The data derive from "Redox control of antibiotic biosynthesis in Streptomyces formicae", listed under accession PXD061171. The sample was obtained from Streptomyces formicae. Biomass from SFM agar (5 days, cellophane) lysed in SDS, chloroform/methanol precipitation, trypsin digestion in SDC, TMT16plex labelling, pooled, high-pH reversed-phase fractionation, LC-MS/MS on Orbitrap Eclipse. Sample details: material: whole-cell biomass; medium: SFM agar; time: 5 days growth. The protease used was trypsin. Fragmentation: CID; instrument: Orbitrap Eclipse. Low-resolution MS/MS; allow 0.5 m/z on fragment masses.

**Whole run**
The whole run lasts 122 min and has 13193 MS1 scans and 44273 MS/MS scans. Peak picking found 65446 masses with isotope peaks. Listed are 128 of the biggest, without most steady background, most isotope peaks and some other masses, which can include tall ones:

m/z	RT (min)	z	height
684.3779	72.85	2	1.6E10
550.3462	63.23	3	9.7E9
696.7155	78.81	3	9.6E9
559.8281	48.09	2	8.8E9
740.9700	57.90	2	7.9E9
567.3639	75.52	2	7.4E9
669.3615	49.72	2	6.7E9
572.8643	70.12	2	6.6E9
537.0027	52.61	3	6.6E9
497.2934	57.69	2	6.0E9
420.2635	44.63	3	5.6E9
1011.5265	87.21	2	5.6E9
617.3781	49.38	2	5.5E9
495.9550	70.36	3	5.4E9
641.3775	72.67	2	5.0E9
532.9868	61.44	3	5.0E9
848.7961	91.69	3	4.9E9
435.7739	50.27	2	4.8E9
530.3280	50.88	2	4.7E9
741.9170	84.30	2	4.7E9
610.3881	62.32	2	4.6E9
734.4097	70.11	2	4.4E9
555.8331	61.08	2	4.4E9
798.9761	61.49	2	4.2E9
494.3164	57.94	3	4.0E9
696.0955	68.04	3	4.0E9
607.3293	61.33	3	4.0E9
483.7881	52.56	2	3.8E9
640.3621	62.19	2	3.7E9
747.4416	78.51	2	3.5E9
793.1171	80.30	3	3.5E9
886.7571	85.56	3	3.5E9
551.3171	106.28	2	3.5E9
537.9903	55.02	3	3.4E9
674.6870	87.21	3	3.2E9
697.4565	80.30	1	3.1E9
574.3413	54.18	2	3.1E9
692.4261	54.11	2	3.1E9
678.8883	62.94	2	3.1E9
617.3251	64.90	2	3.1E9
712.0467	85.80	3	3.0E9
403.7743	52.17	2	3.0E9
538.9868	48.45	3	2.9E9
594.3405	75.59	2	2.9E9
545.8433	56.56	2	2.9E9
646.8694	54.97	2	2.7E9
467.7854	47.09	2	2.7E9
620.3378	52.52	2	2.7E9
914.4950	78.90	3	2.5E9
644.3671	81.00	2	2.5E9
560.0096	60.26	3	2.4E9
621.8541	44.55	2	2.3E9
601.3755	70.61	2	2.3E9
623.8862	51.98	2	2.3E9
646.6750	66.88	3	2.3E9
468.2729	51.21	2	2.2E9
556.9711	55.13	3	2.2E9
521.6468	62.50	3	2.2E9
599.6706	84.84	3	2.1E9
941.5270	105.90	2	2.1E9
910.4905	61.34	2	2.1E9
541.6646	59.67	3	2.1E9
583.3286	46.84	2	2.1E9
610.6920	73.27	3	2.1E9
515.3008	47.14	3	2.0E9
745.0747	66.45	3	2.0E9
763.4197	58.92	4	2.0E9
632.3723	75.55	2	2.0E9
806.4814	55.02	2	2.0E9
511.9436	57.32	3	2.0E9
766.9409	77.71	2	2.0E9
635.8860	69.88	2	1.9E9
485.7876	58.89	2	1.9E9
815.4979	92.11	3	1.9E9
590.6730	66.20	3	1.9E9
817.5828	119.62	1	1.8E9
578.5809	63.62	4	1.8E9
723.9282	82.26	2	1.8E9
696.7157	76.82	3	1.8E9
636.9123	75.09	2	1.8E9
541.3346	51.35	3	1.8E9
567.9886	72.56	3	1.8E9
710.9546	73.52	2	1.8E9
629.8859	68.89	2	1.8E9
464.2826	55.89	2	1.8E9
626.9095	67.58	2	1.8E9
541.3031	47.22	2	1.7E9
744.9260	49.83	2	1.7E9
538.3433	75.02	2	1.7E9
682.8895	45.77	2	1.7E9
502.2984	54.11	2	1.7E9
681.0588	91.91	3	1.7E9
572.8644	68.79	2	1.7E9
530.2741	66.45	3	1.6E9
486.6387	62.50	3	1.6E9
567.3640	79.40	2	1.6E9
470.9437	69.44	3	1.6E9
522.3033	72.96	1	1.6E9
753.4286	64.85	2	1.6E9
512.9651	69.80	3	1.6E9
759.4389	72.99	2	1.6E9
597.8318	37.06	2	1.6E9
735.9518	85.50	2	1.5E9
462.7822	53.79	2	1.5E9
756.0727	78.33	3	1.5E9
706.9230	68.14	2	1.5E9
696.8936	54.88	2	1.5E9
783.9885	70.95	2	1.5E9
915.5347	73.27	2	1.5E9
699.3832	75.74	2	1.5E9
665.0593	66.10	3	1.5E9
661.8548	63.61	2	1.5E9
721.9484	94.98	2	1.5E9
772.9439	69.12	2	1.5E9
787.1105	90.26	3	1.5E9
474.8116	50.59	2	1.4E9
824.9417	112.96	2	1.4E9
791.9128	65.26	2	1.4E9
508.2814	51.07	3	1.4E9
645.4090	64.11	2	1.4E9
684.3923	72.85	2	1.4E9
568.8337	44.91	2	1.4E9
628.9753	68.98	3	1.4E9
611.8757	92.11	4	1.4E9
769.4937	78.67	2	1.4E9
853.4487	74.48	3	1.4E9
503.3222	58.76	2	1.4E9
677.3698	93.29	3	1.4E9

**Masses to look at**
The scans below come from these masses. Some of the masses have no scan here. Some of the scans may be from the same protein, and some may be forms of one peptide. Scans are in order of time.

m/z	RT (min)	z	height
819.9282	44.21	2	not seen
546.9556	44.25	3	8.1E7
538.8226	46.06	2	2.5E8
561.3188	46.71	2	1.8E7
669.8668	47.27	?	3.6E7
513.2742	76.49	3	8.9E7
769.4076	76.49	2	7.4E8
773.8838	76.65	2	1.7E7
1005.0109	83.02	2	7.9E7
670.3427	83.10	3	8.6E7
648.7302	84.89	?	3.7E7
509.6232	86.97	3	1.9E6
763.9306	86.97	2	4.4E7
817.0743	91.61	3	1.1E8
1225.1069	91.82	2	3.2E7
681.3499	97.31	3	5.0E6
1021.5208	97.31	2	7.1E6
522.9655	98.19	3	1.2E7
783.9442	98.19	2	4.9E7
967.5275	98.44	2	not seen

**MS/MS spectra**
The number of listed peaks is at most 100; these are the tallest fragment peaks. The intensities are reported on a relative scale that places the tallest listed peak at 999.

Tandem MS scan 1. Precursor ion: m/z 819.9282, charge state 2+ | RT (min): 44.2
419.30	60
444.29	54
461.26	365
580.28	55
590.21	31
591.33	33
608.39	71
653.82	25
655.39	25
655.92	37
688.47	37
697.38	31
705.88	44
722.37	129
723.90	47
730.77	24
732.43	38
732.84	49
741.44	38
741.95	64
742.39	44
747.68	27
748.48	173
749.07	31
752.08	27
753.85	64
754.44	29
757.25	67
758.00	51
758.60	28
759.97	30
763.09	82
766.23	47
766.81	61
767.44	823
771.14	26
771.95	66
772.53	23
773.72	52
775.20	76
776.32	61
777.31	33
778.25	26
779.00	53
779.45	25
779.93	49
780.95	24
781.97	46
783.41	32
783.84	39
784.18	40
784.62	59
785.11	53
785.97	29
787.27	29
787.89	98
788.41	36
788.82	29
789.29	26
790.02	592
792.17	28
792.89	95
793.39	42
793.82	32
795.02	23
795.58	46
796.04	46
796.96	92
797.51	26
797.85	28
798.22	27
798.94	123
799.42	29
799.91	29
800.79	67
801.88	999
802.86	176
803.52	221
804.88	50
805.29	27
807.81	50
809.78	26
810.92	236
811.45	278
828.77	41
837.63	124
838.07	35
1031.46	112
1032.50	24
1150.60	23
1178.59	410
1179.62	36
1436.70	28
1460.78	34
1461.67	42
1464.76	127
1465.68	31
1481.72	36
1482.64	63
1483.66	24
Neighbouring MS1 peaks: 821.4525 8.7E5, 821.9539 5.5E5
Assignments: {"461.26": "y5", "591.33": "b2-NH3", "608.39": "b2", "688.47": "b3-NH3", "748.48": "y8", "803.52": "b4-NH3", "810.92": "prec-H2O 2+", "1031.46": "y11", "1178.59": "y12", "1179.62": "y12 13C", "1464.76": "b12", "1465.68": "b12 13C"}
Rank 1: [+304.2071]-RFPDASAEGASAR (0.99)
From: Putative drug exporters of the RND superfamily (KY5_0283c, A0A291Q0P6)

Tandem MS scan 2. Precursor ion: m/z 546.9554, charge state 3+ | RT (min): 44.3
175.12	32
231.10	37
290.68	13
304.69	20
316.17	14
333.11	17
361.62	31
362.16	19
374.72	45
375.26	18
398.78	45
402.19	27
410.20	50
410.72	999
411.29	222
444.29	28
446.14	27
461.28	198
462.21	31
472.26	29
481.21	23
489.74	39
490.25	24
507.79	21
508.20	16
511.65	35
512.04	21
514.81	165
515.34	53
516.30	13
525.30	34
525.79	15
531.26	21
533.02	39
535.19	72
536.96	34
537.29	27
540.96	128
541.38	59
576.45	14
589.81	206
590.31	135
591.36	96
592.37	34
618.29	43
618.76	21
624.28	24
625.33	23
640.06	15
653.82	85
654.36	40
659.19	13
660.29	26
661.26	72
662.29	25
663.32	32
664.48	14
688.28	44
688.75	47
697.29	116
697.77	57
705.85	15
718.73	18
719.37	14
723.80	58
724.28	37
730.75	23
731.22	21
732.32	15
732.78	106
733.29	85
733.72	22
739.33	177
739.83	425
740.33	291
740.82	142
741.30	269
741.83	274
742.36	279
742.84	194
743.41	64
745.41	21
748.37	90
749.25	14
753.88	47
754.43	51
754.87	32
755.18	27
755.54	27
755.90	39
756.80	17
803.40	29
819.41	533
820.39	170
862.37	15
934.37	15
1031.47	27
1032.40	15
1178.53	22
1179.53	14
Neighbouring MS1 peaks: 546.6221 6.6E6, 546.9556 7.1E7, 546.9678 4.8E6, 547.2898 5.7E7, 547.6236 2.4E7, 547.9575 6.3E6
Assignments: {"175.12": "y1", "304.69": "b2 2+", "374.72": "y8 2+", "410.20": "y9 2+", "461.28": "y5 or b1", "489.74": "b6 2+", "525.30": "b7 2+", "540.96": "prec-H2O 3+", "589.81": "y12 2+ or b8 2+", "590.31": "y6 or b2-H2O", "618.29": "b9 2+", "653.82": "b10 2+", "661.26": "y7", "662.29": "y7 13C", "697.29": "b11 2+", "732.78": "b12 2+", "748.37": "y8", "749.25": "y8 13C", "803.40": "b4-NH3", "819.41": "y9", "934.37": "y10", "1031.47": "y11", "1032.40": "y11 13C"}
Rank 1: [+304.2071]-RFPDASAEGASAR (0.99)
From: Putative drug exporters of the RND superfamily (KY5_0283c, A0A291Q0P6)

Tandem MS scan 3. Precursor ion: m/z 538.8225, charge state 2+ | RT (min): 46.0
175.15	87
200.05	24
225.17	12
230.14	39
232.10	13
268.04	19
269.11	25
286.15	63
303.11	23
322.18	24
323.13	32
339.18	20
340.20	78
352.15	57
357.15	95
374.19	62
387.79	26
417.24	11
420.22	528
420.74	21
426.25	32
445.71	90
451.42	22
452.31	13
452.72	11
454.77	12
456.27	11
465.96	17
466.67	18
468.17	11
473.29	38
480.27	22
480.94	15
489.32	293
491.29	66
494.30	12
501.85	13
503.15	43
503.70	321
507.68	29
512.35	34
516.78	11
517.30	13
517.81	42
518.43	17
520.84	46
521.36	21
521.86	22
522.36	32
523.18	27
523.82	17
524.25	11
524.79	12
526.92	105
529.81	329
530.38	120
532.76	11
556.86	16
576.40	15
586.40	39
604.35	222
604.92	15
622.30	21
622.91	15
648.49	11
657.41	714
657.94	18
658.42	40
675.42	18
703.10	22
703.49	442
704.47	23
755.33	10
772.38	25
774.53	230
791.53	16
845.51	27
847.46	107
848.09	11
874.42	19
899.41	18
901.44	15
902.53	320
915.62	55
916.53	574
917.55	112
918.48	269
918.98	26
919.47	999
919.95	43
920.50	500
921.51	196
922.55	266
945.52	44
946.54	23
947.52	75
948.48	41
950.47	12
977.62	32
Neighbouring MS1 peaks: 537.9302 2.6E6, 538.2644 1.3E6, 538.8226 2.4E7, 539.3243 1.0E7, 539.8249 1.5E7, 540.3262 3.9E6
Assignments: {"175.15": "y1", "286.15": "y2-NH3", "303.11": "y2", "357.15": "y3-NH3", "374.19": "y3", "420.22": "b1", "491.29": "b2", "529.81": "prec-H2O 2+", "604.35": "b3", "657.41": "y6", "703.49": "b4", "704.47": "b4 13C", "774.53": "b5", "902.53": "b6"}
Rank 1: [+304.2071]-DALVAQR (0.99)
From: Large-conductance mechanosensitive channel (mscL, A0A291Q9N5)

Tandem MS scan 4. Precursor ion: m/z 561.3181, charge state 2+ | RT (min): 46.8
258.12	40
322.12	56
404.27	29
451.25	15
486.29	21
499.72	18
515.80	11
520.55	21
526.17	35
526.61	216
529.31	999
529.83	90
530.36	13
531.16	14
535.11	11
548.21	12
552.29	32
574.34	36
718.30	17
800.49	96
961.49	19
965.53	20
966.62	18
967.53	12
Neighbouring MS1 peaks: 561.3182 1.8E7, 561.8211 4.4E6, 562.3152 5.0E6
Assignments: {"322.12": "y2", "404.27": "b1", "552.29": "prec-H2O 2+", "574.34": "b3", "800.49": "b5"}
Rank 1: [+304.2071]-VAVPEM[+15.9949]R (0.90)
From: Pyruvate dehydrogenase E1 component (KY5_2447, A0A291Q7I9)

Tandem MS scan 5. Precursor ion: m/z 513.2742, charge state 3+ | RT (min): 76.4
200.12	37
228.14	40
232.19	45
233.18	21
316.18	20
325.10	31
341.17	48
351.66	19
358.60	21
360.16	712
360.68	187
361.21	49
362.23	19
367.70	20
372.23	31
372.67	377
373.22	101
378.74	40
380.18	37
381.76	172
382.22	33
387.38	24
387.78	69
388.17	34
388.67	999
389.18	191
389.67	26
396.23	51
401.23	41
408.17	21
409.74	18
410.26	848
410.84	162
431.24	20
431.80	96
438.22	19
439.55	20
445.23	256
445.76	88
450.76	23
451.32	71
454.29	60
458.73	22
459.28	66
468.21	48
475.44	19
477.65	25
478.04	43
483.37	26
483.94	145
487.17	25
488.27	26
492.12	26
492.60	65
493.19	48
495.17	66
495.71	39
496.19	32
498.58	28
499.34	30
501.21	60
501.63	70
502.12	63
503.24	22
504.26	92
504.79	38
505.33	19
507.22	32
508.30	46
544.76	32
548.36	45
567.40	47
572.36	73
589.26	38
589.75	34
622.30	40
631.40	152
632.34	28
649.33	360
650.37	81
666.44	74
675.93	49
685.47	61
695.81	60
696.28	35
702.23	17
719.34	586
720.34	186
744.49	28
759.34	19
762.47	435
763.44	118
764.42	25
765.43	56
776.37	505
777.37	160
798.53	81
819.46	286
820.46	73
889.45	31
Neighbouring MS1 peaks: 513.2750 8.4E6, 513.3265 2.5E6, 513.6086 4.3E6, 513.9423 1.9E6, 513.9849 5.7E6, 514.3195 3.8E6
Assignments: {"232.19": "y2", "360.16": "y6 2+", "381.76": "b4 2+", "388.67": "y7 2+", "410.26": "b5 2+", "445.23": "y8 2+", "508.30": "y4", "548.36": "b2", "622.30": "y5", "631.40": "b3-H2O", "632.34": "b3-H2O 13C", "649.33": "b3", "650.37": "b3 13C", "719.34": "y6", "720.34": "y6 13C", "762.47": "b4", "763.44": "b4 13C", "776.37": "y7", "777.37": "y7 13C", "819.46": "b5", "820.46": "b5 13C", "889.45": "y8"}
Rank 1: [+304.2071]-GWTLGPNFEGR (0.99)
From: Pyruvate dehydrogenase E1 component (KY5_2447, A0A291Q7I9)

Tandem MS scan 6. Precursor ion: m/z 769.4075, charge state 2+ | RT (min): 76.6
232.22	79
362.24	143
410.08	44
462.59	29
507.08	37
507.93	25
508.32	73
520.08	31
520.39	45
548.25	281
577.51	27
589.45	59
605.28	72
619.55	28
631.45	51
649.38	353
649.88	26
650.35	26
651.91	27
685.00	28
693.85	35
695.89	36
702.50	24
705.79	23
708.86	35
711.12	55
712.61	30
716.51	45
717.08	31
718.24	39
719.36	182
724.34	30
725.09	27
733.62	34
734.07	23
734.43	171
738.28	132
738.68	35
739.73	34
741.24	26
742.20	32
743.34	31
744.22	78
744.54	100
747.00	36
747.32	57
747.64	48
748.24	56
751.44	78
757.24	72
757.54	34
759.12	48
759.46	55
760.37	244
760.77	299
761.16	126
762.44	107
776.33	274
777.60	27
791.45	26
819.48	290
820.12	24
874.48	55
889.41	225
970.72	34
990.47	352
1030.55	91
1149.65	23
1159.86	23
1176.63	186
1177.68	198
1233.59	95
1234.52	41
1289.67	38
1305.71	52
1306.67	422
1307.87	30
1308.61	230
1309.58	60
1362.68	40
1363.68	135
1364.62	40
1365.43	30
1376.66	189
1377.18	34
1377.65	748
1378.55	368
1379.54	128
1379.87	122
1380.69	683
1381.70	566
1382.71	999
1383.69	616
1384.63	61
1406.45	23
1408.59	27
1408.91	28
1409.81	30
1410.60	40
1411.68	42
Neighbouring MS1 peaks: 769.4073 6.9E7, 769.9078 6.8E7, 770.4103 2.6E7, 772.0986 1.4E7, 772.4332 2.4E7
The same neutral mass as scan 5, at another charge and at about the same time. The peaks in common include that scan's b3, b4, b5, y2, y4, y6, y7 and y8.
Assignments: {"232.22": "y2", "362.24": "b1", "508.32": "y4", "520.39": "a2", "548.25": "b2", "605.28": "y5-NH3", "631.45": "b3-H2O", "649.38": "b3", "719.36": "y6", "734.43": "a4", "744.54": "b4-H2O", "760.37": "prec-H2O 2+", "762.44": "b4", "776.33": "y7", "791.45": "a5", "819.48": "b5", "889.41": "y8", "990.47": "y9", "1030.55": "b7", "1149.65": "a8", "1176.63": "y10", "1177.68": "b8", "1289.67": "b9-NH3", "1306.67": "b9", "1307.87": "b9 13C", "1363.68": "b10", "1364.62": "b10 13C"}
Rank 1: [+304.2071]-GWTLGPNFEGR (0.99)
From: Pyruvate dehydrogenase E1 component (KY5_2447, A0A291Q7I9)

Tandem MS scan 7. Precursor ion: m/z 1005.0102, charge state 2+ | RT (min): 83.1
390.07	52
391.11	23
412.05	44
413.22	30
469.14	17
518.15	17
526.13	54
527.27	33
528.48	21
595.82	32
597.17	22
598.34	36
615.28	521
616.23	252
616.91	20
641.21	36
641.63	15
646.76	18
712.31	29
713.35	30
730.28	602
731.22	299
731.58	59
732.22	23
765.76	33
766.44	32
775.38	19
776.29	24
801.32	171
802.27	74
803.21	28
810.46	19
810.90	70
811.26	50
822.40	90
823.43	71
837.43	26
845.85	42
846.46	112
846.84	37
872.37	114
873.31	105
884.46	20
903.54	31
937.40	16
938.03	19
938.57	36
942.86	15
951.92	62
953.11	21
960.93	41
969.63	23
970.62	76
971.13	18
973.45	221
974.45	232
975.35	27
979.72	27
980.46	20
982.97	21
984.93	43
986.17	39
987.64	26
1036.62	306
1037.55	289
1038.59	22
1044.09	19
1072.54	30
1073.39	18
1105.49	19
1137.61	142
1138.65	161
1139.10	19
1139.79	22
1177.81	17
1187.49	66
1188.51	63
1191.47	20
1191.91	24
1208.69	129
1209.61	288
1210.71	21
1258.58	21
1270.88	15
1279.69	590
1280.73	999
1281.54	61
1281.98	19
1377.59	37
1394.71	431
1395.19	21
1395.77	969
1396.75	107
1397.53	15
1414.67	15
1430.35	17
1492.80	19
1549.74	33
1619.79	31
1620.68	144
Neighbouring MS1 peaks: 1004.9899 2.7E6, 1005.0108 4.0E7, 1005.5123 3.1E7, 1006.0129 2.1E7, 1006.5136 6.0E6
Assignments: {"390.07": "y5", "597.17": "y8-H2O", "615.28": "y8", "616.23": "y8 13C", "712.31": "y9-H2O", "730.28": "y9", "731.22": "y9 13C", "801.32": "y10", "802.27": "y10 13C", "822.40": "b4", "872.37": "y11", "973.45": "y12", "1036.62": "b6", "1072.54": "y13", "1073.39": "y13 13C", "1137.61": "b7", "1187.49": "y14", "1188.51": "y14 13C", "1208.69": "b8", "1279.69": "b9", "1394.71": "b10", "1619.79": "b13"}
Rank 1: [+304.2071]-YQLLDVTAADPGAAGGDA (0.99)
From: Pyruvate dehydrogenase E1 component (KY5_2447, A0A291Q7I9)

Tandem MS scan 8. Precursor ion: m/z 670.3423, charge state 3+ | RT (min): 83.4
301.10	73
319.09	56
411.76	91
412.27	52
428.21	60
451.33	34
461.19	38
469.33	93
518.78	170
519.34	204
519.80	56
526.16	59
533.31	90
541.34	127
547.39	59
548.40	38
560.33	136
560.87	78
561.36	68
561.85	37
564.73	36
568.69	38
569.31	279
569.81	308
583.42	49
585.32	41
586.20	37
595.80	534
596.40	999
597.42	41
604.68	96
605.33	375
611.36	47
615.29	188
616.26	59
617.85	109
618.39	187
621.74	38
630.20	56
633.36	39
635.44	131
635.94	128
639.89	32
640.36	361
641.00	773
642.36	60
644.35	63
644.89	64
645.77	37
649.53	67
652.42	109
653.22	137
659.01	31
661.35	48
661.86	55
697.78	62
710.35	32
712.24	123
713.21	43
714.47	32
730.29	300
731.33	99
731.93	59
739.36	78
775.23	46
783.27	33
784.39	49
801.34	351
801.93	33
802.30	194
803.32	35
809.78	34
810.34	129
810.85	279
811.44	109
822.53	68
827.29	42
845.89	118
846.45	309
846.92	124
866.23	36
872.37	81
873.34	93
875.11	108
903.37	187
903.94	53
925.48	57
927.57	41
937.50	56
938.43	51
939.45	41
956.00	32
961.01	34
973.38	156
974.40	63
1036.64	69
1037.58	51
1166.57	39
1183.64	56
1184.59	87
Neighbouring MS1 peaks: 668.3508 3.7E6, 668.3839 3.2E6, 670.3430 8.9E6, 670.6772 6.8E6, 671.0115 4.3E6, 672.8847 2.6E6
Same neutral mass as scan 7, in a different charge state and at about the same time. Shared peaks include scan 7's b4, b6, y8, y9, y10, y11 and y12.
Assignments: {"301.10": "y4-H2O", "319.09": "y4", "411.76": "b4 2+", "461.19": "y6", "469.33": "b5 2+", "518.78": "b6 2+", "569.31": "b7 2+", "596.40": "b2", "597.42": "b2 13C", "615.29": "y8", "616.26": "y8 13C", "640.36": "b9 2+", "730.29": "y9", "731.33": "y9 13C", "801.34": "y10", "810.85": "b13 2+", "822.53": "b4", "846.45": "b14 2+", "872.37": "y11", "903.37": "b16 2+", "937.50": "b5", "973.38": "y12", "974.40": "y12 13C", "1036.64": "b6", "1037.58": "b6 13C"}
Rank 1: [+304.2071]-YQLLDVTAADPGAAGGDA (0.99)
From: Pyruvate dehydrogenase E1 component (KY5_2447, A0A291Q7I9)

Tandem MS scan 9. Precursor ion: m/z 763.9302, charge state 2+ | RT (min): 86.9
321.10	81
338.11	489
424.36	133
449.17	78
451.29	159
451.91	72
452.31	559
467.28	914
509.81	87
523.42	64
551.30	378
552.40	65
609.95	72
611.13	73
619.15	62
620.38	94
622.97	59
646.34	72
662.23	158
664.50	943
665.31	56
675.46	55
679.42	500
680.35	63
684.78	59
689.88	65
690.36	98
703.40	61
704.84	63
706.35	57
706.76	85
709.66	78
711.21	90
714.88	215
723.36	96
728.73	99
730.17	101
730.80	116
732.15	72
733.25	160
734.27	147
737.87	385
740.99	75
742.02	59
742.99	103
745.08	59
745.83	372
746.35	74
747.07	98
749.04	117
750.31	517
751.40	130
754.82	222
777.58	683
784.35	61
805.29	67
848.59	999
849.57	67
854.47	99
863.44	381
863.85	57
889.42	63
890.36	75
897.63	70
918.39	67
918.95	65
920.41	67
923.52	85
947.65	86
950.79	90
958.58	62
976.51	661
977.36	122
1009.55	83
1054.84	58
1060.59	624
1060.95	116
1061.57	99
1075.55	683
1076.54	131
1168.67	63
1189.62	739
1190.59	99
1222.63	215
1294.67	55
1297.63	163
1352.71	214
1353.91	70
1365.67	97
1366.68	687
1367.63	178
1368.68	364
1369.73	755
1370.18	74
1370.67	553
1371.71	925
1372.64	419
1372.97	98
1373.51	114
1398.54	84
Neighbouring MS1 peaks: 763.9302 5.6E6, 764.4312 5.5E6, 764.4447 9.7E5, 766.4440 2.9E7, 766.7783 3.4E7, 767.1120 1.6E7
Assignments: {"321.10": "y2-NH3", "338.11": "y2", "424.36": "a1", "449.17": "y3-H2O", "452.31": "b1", "467.28": "y3", "523.42": "a2", "551.30": "b2", "552.40": "b2 13C", "646.34": "b3-H2O", "662.23": "y5-NH3", "664.50": "b3", "665.31": "b3 13C", "679.42": "y5", "680.35": "y5 13C", "733.25": "y6-NH3", "750.31": "y6", "751.40": "y6 13C", "754.82": "prec-H2O 2+", "777.58": "b4", "848.59": "b5", "849.57": "b5 13C", "863.44": "y7", "958.58": "y8-H2O", "976.51": "y8", "977.36": "y8 13C", "1060.59": "b7", "1075.55": "y9", "1076.54": "y9 13C", "1189.62": "b8", "1190.59": "b8 13C", "1352.71": "b9"}
Rank 1: [+304.2071]-FVLIAPDEYR (0.99)
From: Pyruvate dehydrogenase E1 component (KY5_2447, A0A291Q7I9)

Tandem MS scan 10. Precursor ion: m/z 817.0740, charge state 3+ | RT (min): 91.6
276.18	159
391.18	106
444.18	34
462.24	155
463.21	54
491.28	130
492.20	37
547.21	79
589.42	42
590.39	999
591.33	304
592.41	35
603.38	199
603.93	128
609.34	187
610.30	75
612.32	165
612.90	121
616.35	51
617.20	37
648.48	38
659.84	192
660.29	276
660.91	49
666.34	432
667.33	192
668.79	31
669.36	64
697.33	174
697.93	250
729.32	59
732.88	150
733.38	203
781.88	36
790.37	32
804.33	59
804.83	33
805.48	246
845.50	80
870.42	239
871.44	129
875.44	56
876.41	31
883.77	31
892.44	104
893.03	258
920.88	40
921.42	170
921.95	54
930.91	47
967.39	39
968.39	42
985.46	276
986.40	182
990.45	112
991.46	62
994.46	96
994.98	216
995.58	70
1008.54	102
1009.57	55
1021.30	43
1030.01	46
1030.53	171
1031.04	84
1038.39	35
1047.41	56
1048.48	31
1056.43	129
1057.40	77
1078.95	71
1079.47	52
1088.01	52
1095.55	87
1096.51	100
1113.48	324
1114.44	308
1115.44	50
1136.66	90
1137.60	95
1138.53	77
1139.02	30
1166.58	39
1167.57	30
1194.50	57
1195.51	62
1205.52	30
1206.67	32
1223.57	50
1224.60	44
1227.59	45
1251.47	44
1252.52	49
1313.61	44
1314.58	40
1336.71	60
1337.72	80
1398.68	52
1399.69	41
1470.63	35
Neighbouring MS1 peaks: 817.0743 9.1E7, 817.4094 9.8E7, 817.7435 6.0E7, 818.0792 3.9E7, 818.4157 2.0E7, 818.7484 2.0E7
Assignments: {"276.18": "y2", "391.18": "y3", "462.24": "y4", "491.28": "b1", "492.20": "b1 13C", "590.39": "b2", "591.33": "b2 13C", "609.34": "y5", "610.30": "y5 13C", "612.32": "b8 2+", "666.34": "y6", "667.33": "y6 13C", "697.33": "b10 2+", "733.38": "b11 2+", "845.50": "b5", "870.42": "y8", "871.44": "y8 13C", "892.44": "b14 2+", "921.42": "y18-H2O 2+ or b15 2+", "968.39": "y9-NH3", "985.46": "y9", "986.40": "y9 13C", "994.98": "b16 2+", "1008.54": "b6", "1009.57": "b6 13C", "1030.01": "b17 2+", "1056.43": "y10", "1057.40": "y10 13C", "1096.51": "y11-NH3", "1113.48": "y11", "1136.66": "b7", "1206.67": "b8-NH3", "1223.57": "b8", "1224.60": "b8 13C", "1313.61": "y13", "1314.58": "y13 13C", "1336.71": "b9"}
Rank 1: [+304.2071]-WVPGTYQSLGADGFGFADTR (0.99)
From: Pyruvate dehydrogenase E1 component (KY5_2447, A0A291Q7I9)

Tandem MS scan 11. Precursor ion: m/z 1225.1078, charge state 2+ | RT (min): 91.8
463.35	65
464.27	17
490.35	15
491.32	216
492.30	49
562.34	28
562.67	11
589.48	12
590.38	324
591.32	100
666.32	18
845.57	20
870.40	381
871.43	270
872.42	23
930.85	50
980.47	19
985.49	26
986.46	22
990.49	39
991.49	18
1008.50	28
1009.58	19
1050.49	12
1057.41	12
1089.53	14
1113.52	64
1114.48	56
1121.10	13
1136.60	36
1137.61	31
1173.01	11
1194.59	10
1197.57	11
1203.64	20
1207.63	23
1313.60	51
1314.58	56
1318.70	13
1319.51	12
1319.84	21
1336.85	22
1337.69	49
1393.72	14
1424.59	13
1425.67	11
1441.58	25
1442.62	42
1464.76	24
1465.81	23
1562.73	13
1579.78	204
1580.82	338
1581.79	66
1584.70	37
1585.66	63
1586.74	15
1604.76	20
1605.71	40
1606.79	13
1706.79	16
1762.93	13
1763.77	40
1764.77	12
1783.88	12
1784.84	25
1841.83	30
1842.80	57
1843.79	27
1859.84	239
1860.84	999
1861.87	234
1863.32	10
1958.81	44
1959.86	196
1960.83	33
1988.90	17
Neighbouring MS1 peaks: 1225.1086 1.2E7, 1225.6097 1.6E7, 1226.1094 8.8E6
Same neutral mass as scan 10, at another charge and at about the same time. Recurring here: scan 10's b6, b7, b9, y6, y8, y9, y11 and y13.
Assignments: {"463.35": "a1", "491.32": "b1", "492.30": "b1 13C", "562.34": "a2", "590.38": "b2", "666.32": "y6", "845.57": "b5", "870.40": "y8", "871.43": "y8 13C", "985.49": "y9", "990.49": "b6-H2O", "991.49": "b6-H2O 13C", "1008.50": "b6", "1009.58": "b6 13C", "1113.52": "y11", "1114.48": "y11 13C", "1136.60": "b7", "1137.61": "b7 13C", "1313.60": "y13", "1318.70": "b9-H2O", "1319.51": "b9-H2O 13C", "1336.85": "b9", "1393.72": "b10", "1441.58": "y14", "1464.76": "b11", "1465.81": "b11 13C", "1579.78": "b12", "1604.76": "y15", "1783.88": "b14", "1841.83": "y18-H2O", "1842.80": "y18-NH3", "1843.79": "y18-NH3 13C", "1859.84": "y18", "1958.81": "y19"}
Rank 1: [+304.2071]-WVPGTYQSLGADGFGFADTR (0.99)
From: Pyruvate dehydrogenase E1 component (KY5_2447, A0A291Q7I9)

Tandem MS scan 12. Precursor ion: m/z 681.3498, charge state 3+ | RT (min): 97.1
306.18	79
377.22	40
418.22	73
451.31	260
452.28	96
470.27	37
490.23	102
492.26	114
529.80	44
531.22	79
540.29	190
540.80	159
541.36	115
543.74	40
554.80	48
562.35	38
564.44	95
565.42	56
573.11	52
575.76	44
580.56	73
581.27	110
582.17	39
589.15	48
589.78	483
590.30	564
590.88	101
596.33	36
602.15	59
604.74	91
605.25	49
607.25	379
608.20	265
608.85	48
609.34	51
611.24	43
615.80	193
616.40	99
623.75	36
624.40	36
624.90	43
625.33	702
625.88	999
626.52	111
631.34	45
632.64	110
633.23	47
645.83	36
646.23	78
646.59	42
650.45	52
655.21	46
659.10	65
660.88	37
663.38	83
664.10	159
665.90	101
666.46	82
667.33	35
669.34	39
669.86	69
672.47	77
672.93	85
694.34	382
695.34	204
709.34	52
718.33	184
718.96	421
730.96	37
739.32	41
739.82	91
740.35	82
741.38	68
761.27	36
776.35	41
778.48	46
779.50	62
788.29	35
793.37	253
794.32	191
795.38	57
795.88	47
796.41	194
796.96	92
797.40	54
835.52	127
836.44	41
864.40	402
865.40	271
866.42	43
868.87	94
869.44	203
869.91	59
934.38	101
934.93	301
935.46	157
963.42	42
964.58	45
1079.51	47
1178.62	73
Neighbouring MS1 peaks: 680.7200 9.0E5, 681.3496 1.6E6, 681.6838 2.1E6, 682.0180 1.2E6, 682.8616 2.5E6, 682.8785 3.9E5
Assignments: {"306.18": "y2", "492.26": "y3", "540.29": "b8 2+", "562.35": "b3", "590.30": "b9 2+", "604.74": "y10 2+", "607.25": "y4", "616.40": "b10-H2O 2+", "625.33": "b10 2+", "631.34": "b4-H2O", "665.90": "b11-H2O 2+", "694.34": "y5", "695.34": "y5 13C", "718.33": "b12 2+", "778.48": "b5", "793.37": "y6", "835.52": "b6", "836.44": "b6 13C", "864.40": "y7", "865.40": "y7 13C", "869.44": "b14 2+", "934.93": "b15 2+", "963.42": "y8", "1079.51": "b8", "1178.62": "b9"}
Rank 1: [+304.2071]-LSGSEGPFVAVSDWMR (0.99)
From: Pyruvate dehydrogenase E1 component (KY5_2447, A0A291Q7I9)

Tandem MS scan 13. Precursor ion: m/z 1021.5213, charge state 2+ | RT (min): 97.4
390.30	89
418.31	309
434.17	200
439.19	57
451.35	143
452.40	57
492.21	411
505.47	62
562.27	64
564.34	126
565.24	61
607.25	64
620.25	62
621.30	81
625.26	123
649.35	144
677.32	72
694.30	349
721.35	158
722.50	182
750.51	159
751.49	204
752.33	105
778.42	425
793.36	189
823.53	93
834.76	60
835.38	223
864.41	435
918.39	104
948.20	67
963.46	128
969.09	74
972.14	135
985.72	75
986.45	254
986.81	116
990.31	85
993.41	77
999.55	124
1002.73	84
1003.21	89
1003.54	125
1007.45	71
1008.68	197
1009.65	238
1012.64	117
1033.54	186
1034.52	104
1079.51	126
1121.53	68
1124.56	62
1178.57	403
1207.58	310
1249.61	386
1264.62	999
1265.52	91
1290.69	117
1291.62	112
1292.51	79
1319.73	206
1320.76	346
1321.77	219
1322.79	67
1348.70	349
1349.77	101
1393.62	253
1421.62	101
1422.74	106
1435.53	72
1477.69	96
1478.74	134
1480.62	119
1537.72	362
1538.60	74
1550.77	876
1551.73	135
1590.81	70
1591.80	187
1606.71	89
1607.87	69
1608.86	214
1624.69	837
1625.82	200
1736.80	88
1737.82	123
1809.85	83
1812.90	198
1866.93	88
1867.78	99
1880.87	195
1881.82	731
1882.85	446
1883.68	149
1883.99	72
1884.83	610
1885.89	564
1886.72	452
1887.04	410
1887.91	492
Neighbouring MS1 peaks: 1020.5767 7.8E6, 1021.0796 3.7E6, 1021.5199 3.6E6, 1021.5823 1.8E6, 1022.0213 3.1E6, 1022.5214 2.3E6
Same neutral mass as scan 12, in a different charge state and at about the same time. Shared peaks include scan 12's b8, b9, y3, y4, y5, y6, y7 and y8.
Assignments: {"390.30": "a1", "418.31": "b1", "492.21": "y3", "505.47": "b2", "562.27": "b3", "607.25": "y4", "621.30": "a4", "649.35": "b4", "677.32": "y5-NH3", "694.30": "y5", "778.42": "b5", "793.36": "y6", "835.38": "b6", "864.41": "y7", "963.46": "y8", "1012.64": "prec-H2O 2+", "1079.51": "b8", "1178.57": "b9", "1207.58": "y10", "1249.61": "b10", "1264.62": "y11", "1265.52": "y11 13C", "1348.70": "b11", "1349.77": "b11 13C", "1393.62": "y12", "1480.62": "y13", "1537.72": "y14", "1538.60": "y14 13C", "1550.77": "b13", "1551.73": "b13 13C", "1606.71": "y15-H2O", "1607.87": "y15-H2O 13C", "1624.69": "y15", "1625.82": "y15 13C", "1736.80": "b14"}
Rank 1: [+304.2071]-LSGSEGPFVAVSDWMR (0.99)
From: Pyruvate dehydrogenase E1 component (KY5_2447, A0A291Q7I9)

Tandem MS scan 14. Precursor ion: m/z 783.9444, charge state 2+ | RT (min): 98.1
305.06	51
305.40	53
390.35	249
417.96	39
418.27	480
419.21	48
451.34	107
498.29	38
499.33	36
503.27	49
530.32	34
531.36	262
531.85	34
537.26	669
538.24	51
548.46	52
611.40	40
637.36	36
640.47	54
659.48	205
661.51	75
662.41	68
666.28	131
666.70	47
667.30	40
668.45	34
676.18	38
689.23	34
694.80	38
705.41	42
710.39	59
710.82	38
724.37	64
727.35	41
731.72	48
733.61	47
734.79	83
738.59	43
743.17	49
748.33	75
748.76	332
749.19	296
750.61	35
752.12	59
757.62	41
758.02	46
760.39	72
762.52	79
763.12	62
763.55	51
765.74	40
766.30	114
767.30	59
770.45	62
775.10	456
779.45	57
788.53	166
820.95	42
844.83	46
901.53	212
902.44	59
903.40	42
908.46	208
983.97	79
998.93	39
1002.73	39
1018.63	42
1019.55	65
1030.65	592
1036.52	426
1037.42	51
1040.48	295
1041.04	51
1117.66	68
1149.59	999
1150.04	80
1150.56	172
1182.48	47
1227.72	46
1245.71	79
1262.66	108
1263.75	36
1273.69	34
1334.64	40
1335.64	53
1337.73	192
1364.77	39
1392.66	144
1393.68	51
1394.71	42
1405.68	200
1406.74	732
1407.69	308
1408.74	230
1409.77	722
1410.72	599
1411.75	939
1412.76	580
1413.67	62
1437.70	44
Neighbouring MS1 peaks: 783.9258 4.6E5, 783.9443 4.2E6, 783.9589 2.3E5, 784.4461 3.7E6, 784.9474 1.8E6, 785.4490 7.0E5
Assignments: {"390.35": "a1", "418.27": "b1", "419.21": "b1 13C", "531.36": "b2", "537.26": "y4", "538.24": "y4 13C", "659.48": "b3", "666.28": "y5", "770.45": "b4-H2O", "775.10": "prec-H2O 2+", "779.45": "y6", "788.53": "b4", "901.53": "b5", "902.44": "b5 13C", "908.46": "y7", "1019.55": "y8-NH3", "1030.65": "b6", "1036.52": "y8", "1037.42": "y8 13C", "1117.66": "b7", "1149.59": "y9", "1227.72": "b8-H2O", "1245.71": "b8", "1364.77": "a9", "1392.66": "b9", "1393.68": "b9 13C"}
Rank 1: [+304.2071]-IIQELESQFR (0.99)
From: Pyruvate dehydrogenase E1 component (KY5_2447, A0A291Q7I9)

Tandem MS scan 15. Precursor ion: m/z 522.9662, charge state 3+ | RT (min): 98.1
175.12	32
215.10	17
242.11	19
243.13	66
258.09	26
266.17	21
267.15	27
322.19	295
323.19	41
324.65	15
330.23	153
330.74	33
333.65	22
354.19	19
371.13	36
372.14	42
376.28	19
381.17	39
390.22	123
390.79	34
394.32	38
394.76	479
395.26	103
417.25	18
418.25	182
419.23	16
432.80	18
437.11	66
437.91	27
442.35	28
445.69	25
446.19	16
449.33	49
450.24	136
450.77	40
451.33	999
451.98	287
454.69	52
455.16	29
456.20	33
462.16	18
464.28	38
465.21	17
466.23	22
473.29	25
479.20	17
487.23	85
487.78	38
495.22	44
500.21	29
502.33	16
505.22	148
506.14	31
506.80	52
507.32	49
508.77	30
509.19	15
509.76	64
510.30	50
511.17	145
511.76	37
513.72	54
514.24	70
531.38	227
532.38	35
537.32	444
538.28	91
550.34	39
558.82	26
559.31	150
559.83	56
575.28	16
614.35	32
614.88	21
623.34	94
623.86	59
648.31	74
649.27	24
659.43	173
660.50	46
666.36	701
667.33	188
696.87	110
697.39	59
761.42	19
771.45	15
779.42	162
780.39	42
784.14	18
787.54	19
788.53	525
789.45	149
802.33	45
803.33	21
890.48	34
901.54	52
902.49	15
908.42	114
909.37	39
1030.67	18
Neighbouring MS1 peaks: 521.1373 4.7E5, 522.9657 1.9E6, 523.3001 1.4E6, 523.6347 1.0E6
Same neutral mass as scan 14, in a different charge state and at about the same time. Recurring here: scan 14's b2, b3, b4, b5, y4, y5, y6 and y7.
Assignments: {"175.12": "y1", "322.19": "y2", "330.23": "b3 2+", "333.65": "y5 2+", "390.22": "y6 2+ or a1", "394.76": "b4 2+", "418.25": "b1", "419.23": "b1 13C", "450.24": "y3", "451.33": "b5 2+", "454.69": "y7 2+", "531.38": "b2", "532.38": "b2 13C", "537.32": "y4", "538.28": "y4 13C", "559.31": "b7 2+", "623.34": "b8 2+", "659.43": "b3", "660.50": "b3 13C", "666.36": "y5", "667.33": "y5 13C", "696.87": "b9 2+", "779.42": "y6", "780.39": "y6 13C", "788.53": "b4", "789.45": "b4 13C", "901.54": "b5", "902.49": "b5 13C", "908.42": "y7", "909.37": "y7 13C"}
Rank 1: [+304.2071]-IIQELESQFR (0.99)
From: Pyruvate dehydrogenase E1 component (KY5_2447, A0A291Q7I9)

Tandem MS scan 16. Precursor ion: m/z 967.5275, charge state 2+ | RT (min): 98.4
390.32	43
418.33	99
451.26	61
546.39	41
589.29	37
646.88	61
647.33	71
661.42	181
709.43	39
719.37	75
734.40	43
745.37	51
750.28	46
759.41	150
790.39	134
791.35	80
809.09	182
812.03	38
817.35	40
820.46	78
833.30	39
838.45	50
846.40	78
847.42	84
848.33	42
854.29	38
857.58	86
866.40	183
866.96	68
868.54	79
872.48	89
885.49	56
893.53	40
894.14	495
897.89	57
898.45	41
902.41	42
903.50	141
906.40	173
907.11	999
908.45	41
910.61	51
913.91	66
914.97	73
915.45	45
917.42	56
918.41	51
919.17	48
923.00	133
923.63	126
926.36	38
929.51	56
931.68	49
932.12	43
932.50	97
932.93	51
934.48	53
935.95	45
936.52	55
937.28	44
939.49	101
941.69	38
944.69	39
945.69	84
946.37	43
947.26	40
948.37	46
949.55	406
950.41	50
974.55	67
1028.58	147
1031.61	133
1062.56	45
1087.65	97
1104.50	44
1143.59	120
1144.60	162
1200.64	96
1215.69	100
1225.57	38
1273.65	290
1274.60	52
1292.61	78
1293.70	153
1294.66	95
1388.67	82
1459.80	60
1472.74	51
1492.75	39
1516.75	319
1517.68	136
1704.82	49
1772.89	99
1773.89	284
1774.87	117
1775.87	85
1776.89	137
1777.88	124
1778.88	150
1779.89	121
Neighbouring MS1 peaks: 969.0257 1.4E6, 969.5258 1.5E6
Assignments: {"390.32": "a1", "418.33": "b1", "546.39": "b3", "661.42": "b4", "719.37": "y5", "790.39": "b5", "791.35": "b5 13C", "847.42": "y6", "848.33": "y6 13C", "885.49": "b6-H2O", "903.50": "b6", "974.55": "b7", "1031.61": "y8", "1087.65": "b8", "1144.60": "y9", "1215.69": "b9", "1273.65": "y10", "1274.60": "y10 13C", "1388.67": "y11", "1459.80": "y12", "1472.74": "b11", "1516.75": "y13", "1517.68": "y13 13C"}
Rank 1: [+304.2071]-LGADEIALQWATWR (0.99)
From: Putative integral membrane protein (KY5_0546, A0A291Q253)

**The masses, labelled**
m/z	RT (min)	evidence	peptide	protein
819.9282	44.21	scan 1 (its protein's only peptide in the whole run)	[+304.2071]-RFPDASAEGASAR	Putative drug exporters of the RND superfamily (A0A291Q0P6) (rests on one peptide)
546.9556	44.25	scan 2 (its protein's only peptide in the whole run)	[+304.2071]-RFPDASAEGASAR	Putative drug exporters of the RND superfamily (A0A291Q0P6) (rests on one peptide)
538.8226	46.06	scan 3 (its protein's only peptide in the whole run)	[+304.2071]-DALVAQR	mscL (rests on one peptide)
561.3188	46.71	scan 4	[+304.2071]-VAVPEM[+15.9949]R	Pyruvate dehydrogenase E1 component (A0A291Q7I9)
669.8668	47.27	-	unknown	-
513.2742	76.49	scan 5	[+304.2071]-GWTLGPNFEGR	Pyruvate dehydrogenase E1 component (A0A291Q7I9)
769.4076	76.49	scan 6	[+304.2071]-GWTLGPNFEGR	Pyruvate dehydrogenase E1 component (A0A291Q7I9)
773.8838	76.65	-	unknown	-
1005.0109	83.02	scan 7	[+304.2071]-YQLLDVTAADPGAAGGDA	Pyruvate dehydrogenase E1 component (A0A291Q7I9)
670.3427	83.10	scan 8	[+304.2071]-YQLLDVTAADPGAAGGDA	Pyruvate dehydrogenase E1 component (A0A291Q7I9)
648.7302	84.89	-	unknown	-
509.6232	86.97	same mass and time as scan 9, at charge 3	[+304.2071]-FVLIAPDEYR	Pyruvate dehydrogenase E1 component (A0A291Q7I9)
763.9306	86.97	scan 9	[+304.2071]-FVLIAPDEYR	Pyruvate dehydrogenase E1 component (A0A291Q7I9)
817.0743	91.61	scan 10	[+304.2071]-WVPGTYQSLGADGFGFADTR	Pyruvate dehydrogenase E1 component (A0A291Q7I9)
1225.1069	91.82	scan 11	[+304.2071]-WVPGTYQSLGADGFGFADTR	Pyruvate dehydrogenase E1 component (A0A291Q7I9)
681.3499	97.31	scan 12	[+304.2071]-LSGSEGPFVAVSDWMR	Pyruvate dehydrogenase E1 component (A0A291Q7I9)
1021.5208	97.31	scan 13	[+304.2071]-LSGSEGPFVAVSDWMR	Pyruvate dehydrogenase E1 component (A0A291Q7I9)
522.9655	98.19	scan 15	[+304.2071]-IIQELESQFR	Pyruvate dehydrogenase E1 component (A0A291Q7I9)
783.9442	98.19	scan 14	[+304.2071]-IIQELESQFR	Pyruvate dehydrogenase E1 component (A0A291Q7I9)
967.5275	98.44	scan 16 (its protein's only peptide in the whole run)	[+304.2071]-LGADEIALQWATWR	Putative integral membrane protein (A0A291Q253) (rests on one peptide)

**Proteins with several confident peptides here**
- Scans 4, 5, 6, 7, 8, 9, 10, 11, 12, 13, 14 and 15: 7 peptides of Pyruvate dehydrogenase E1 component (KY5_2447, A0A291Q7I9). These scans cover residues 62-68, 289-298, 408-418, 532-541, 810-825, 834-853 and 893-910 of its 910 residues.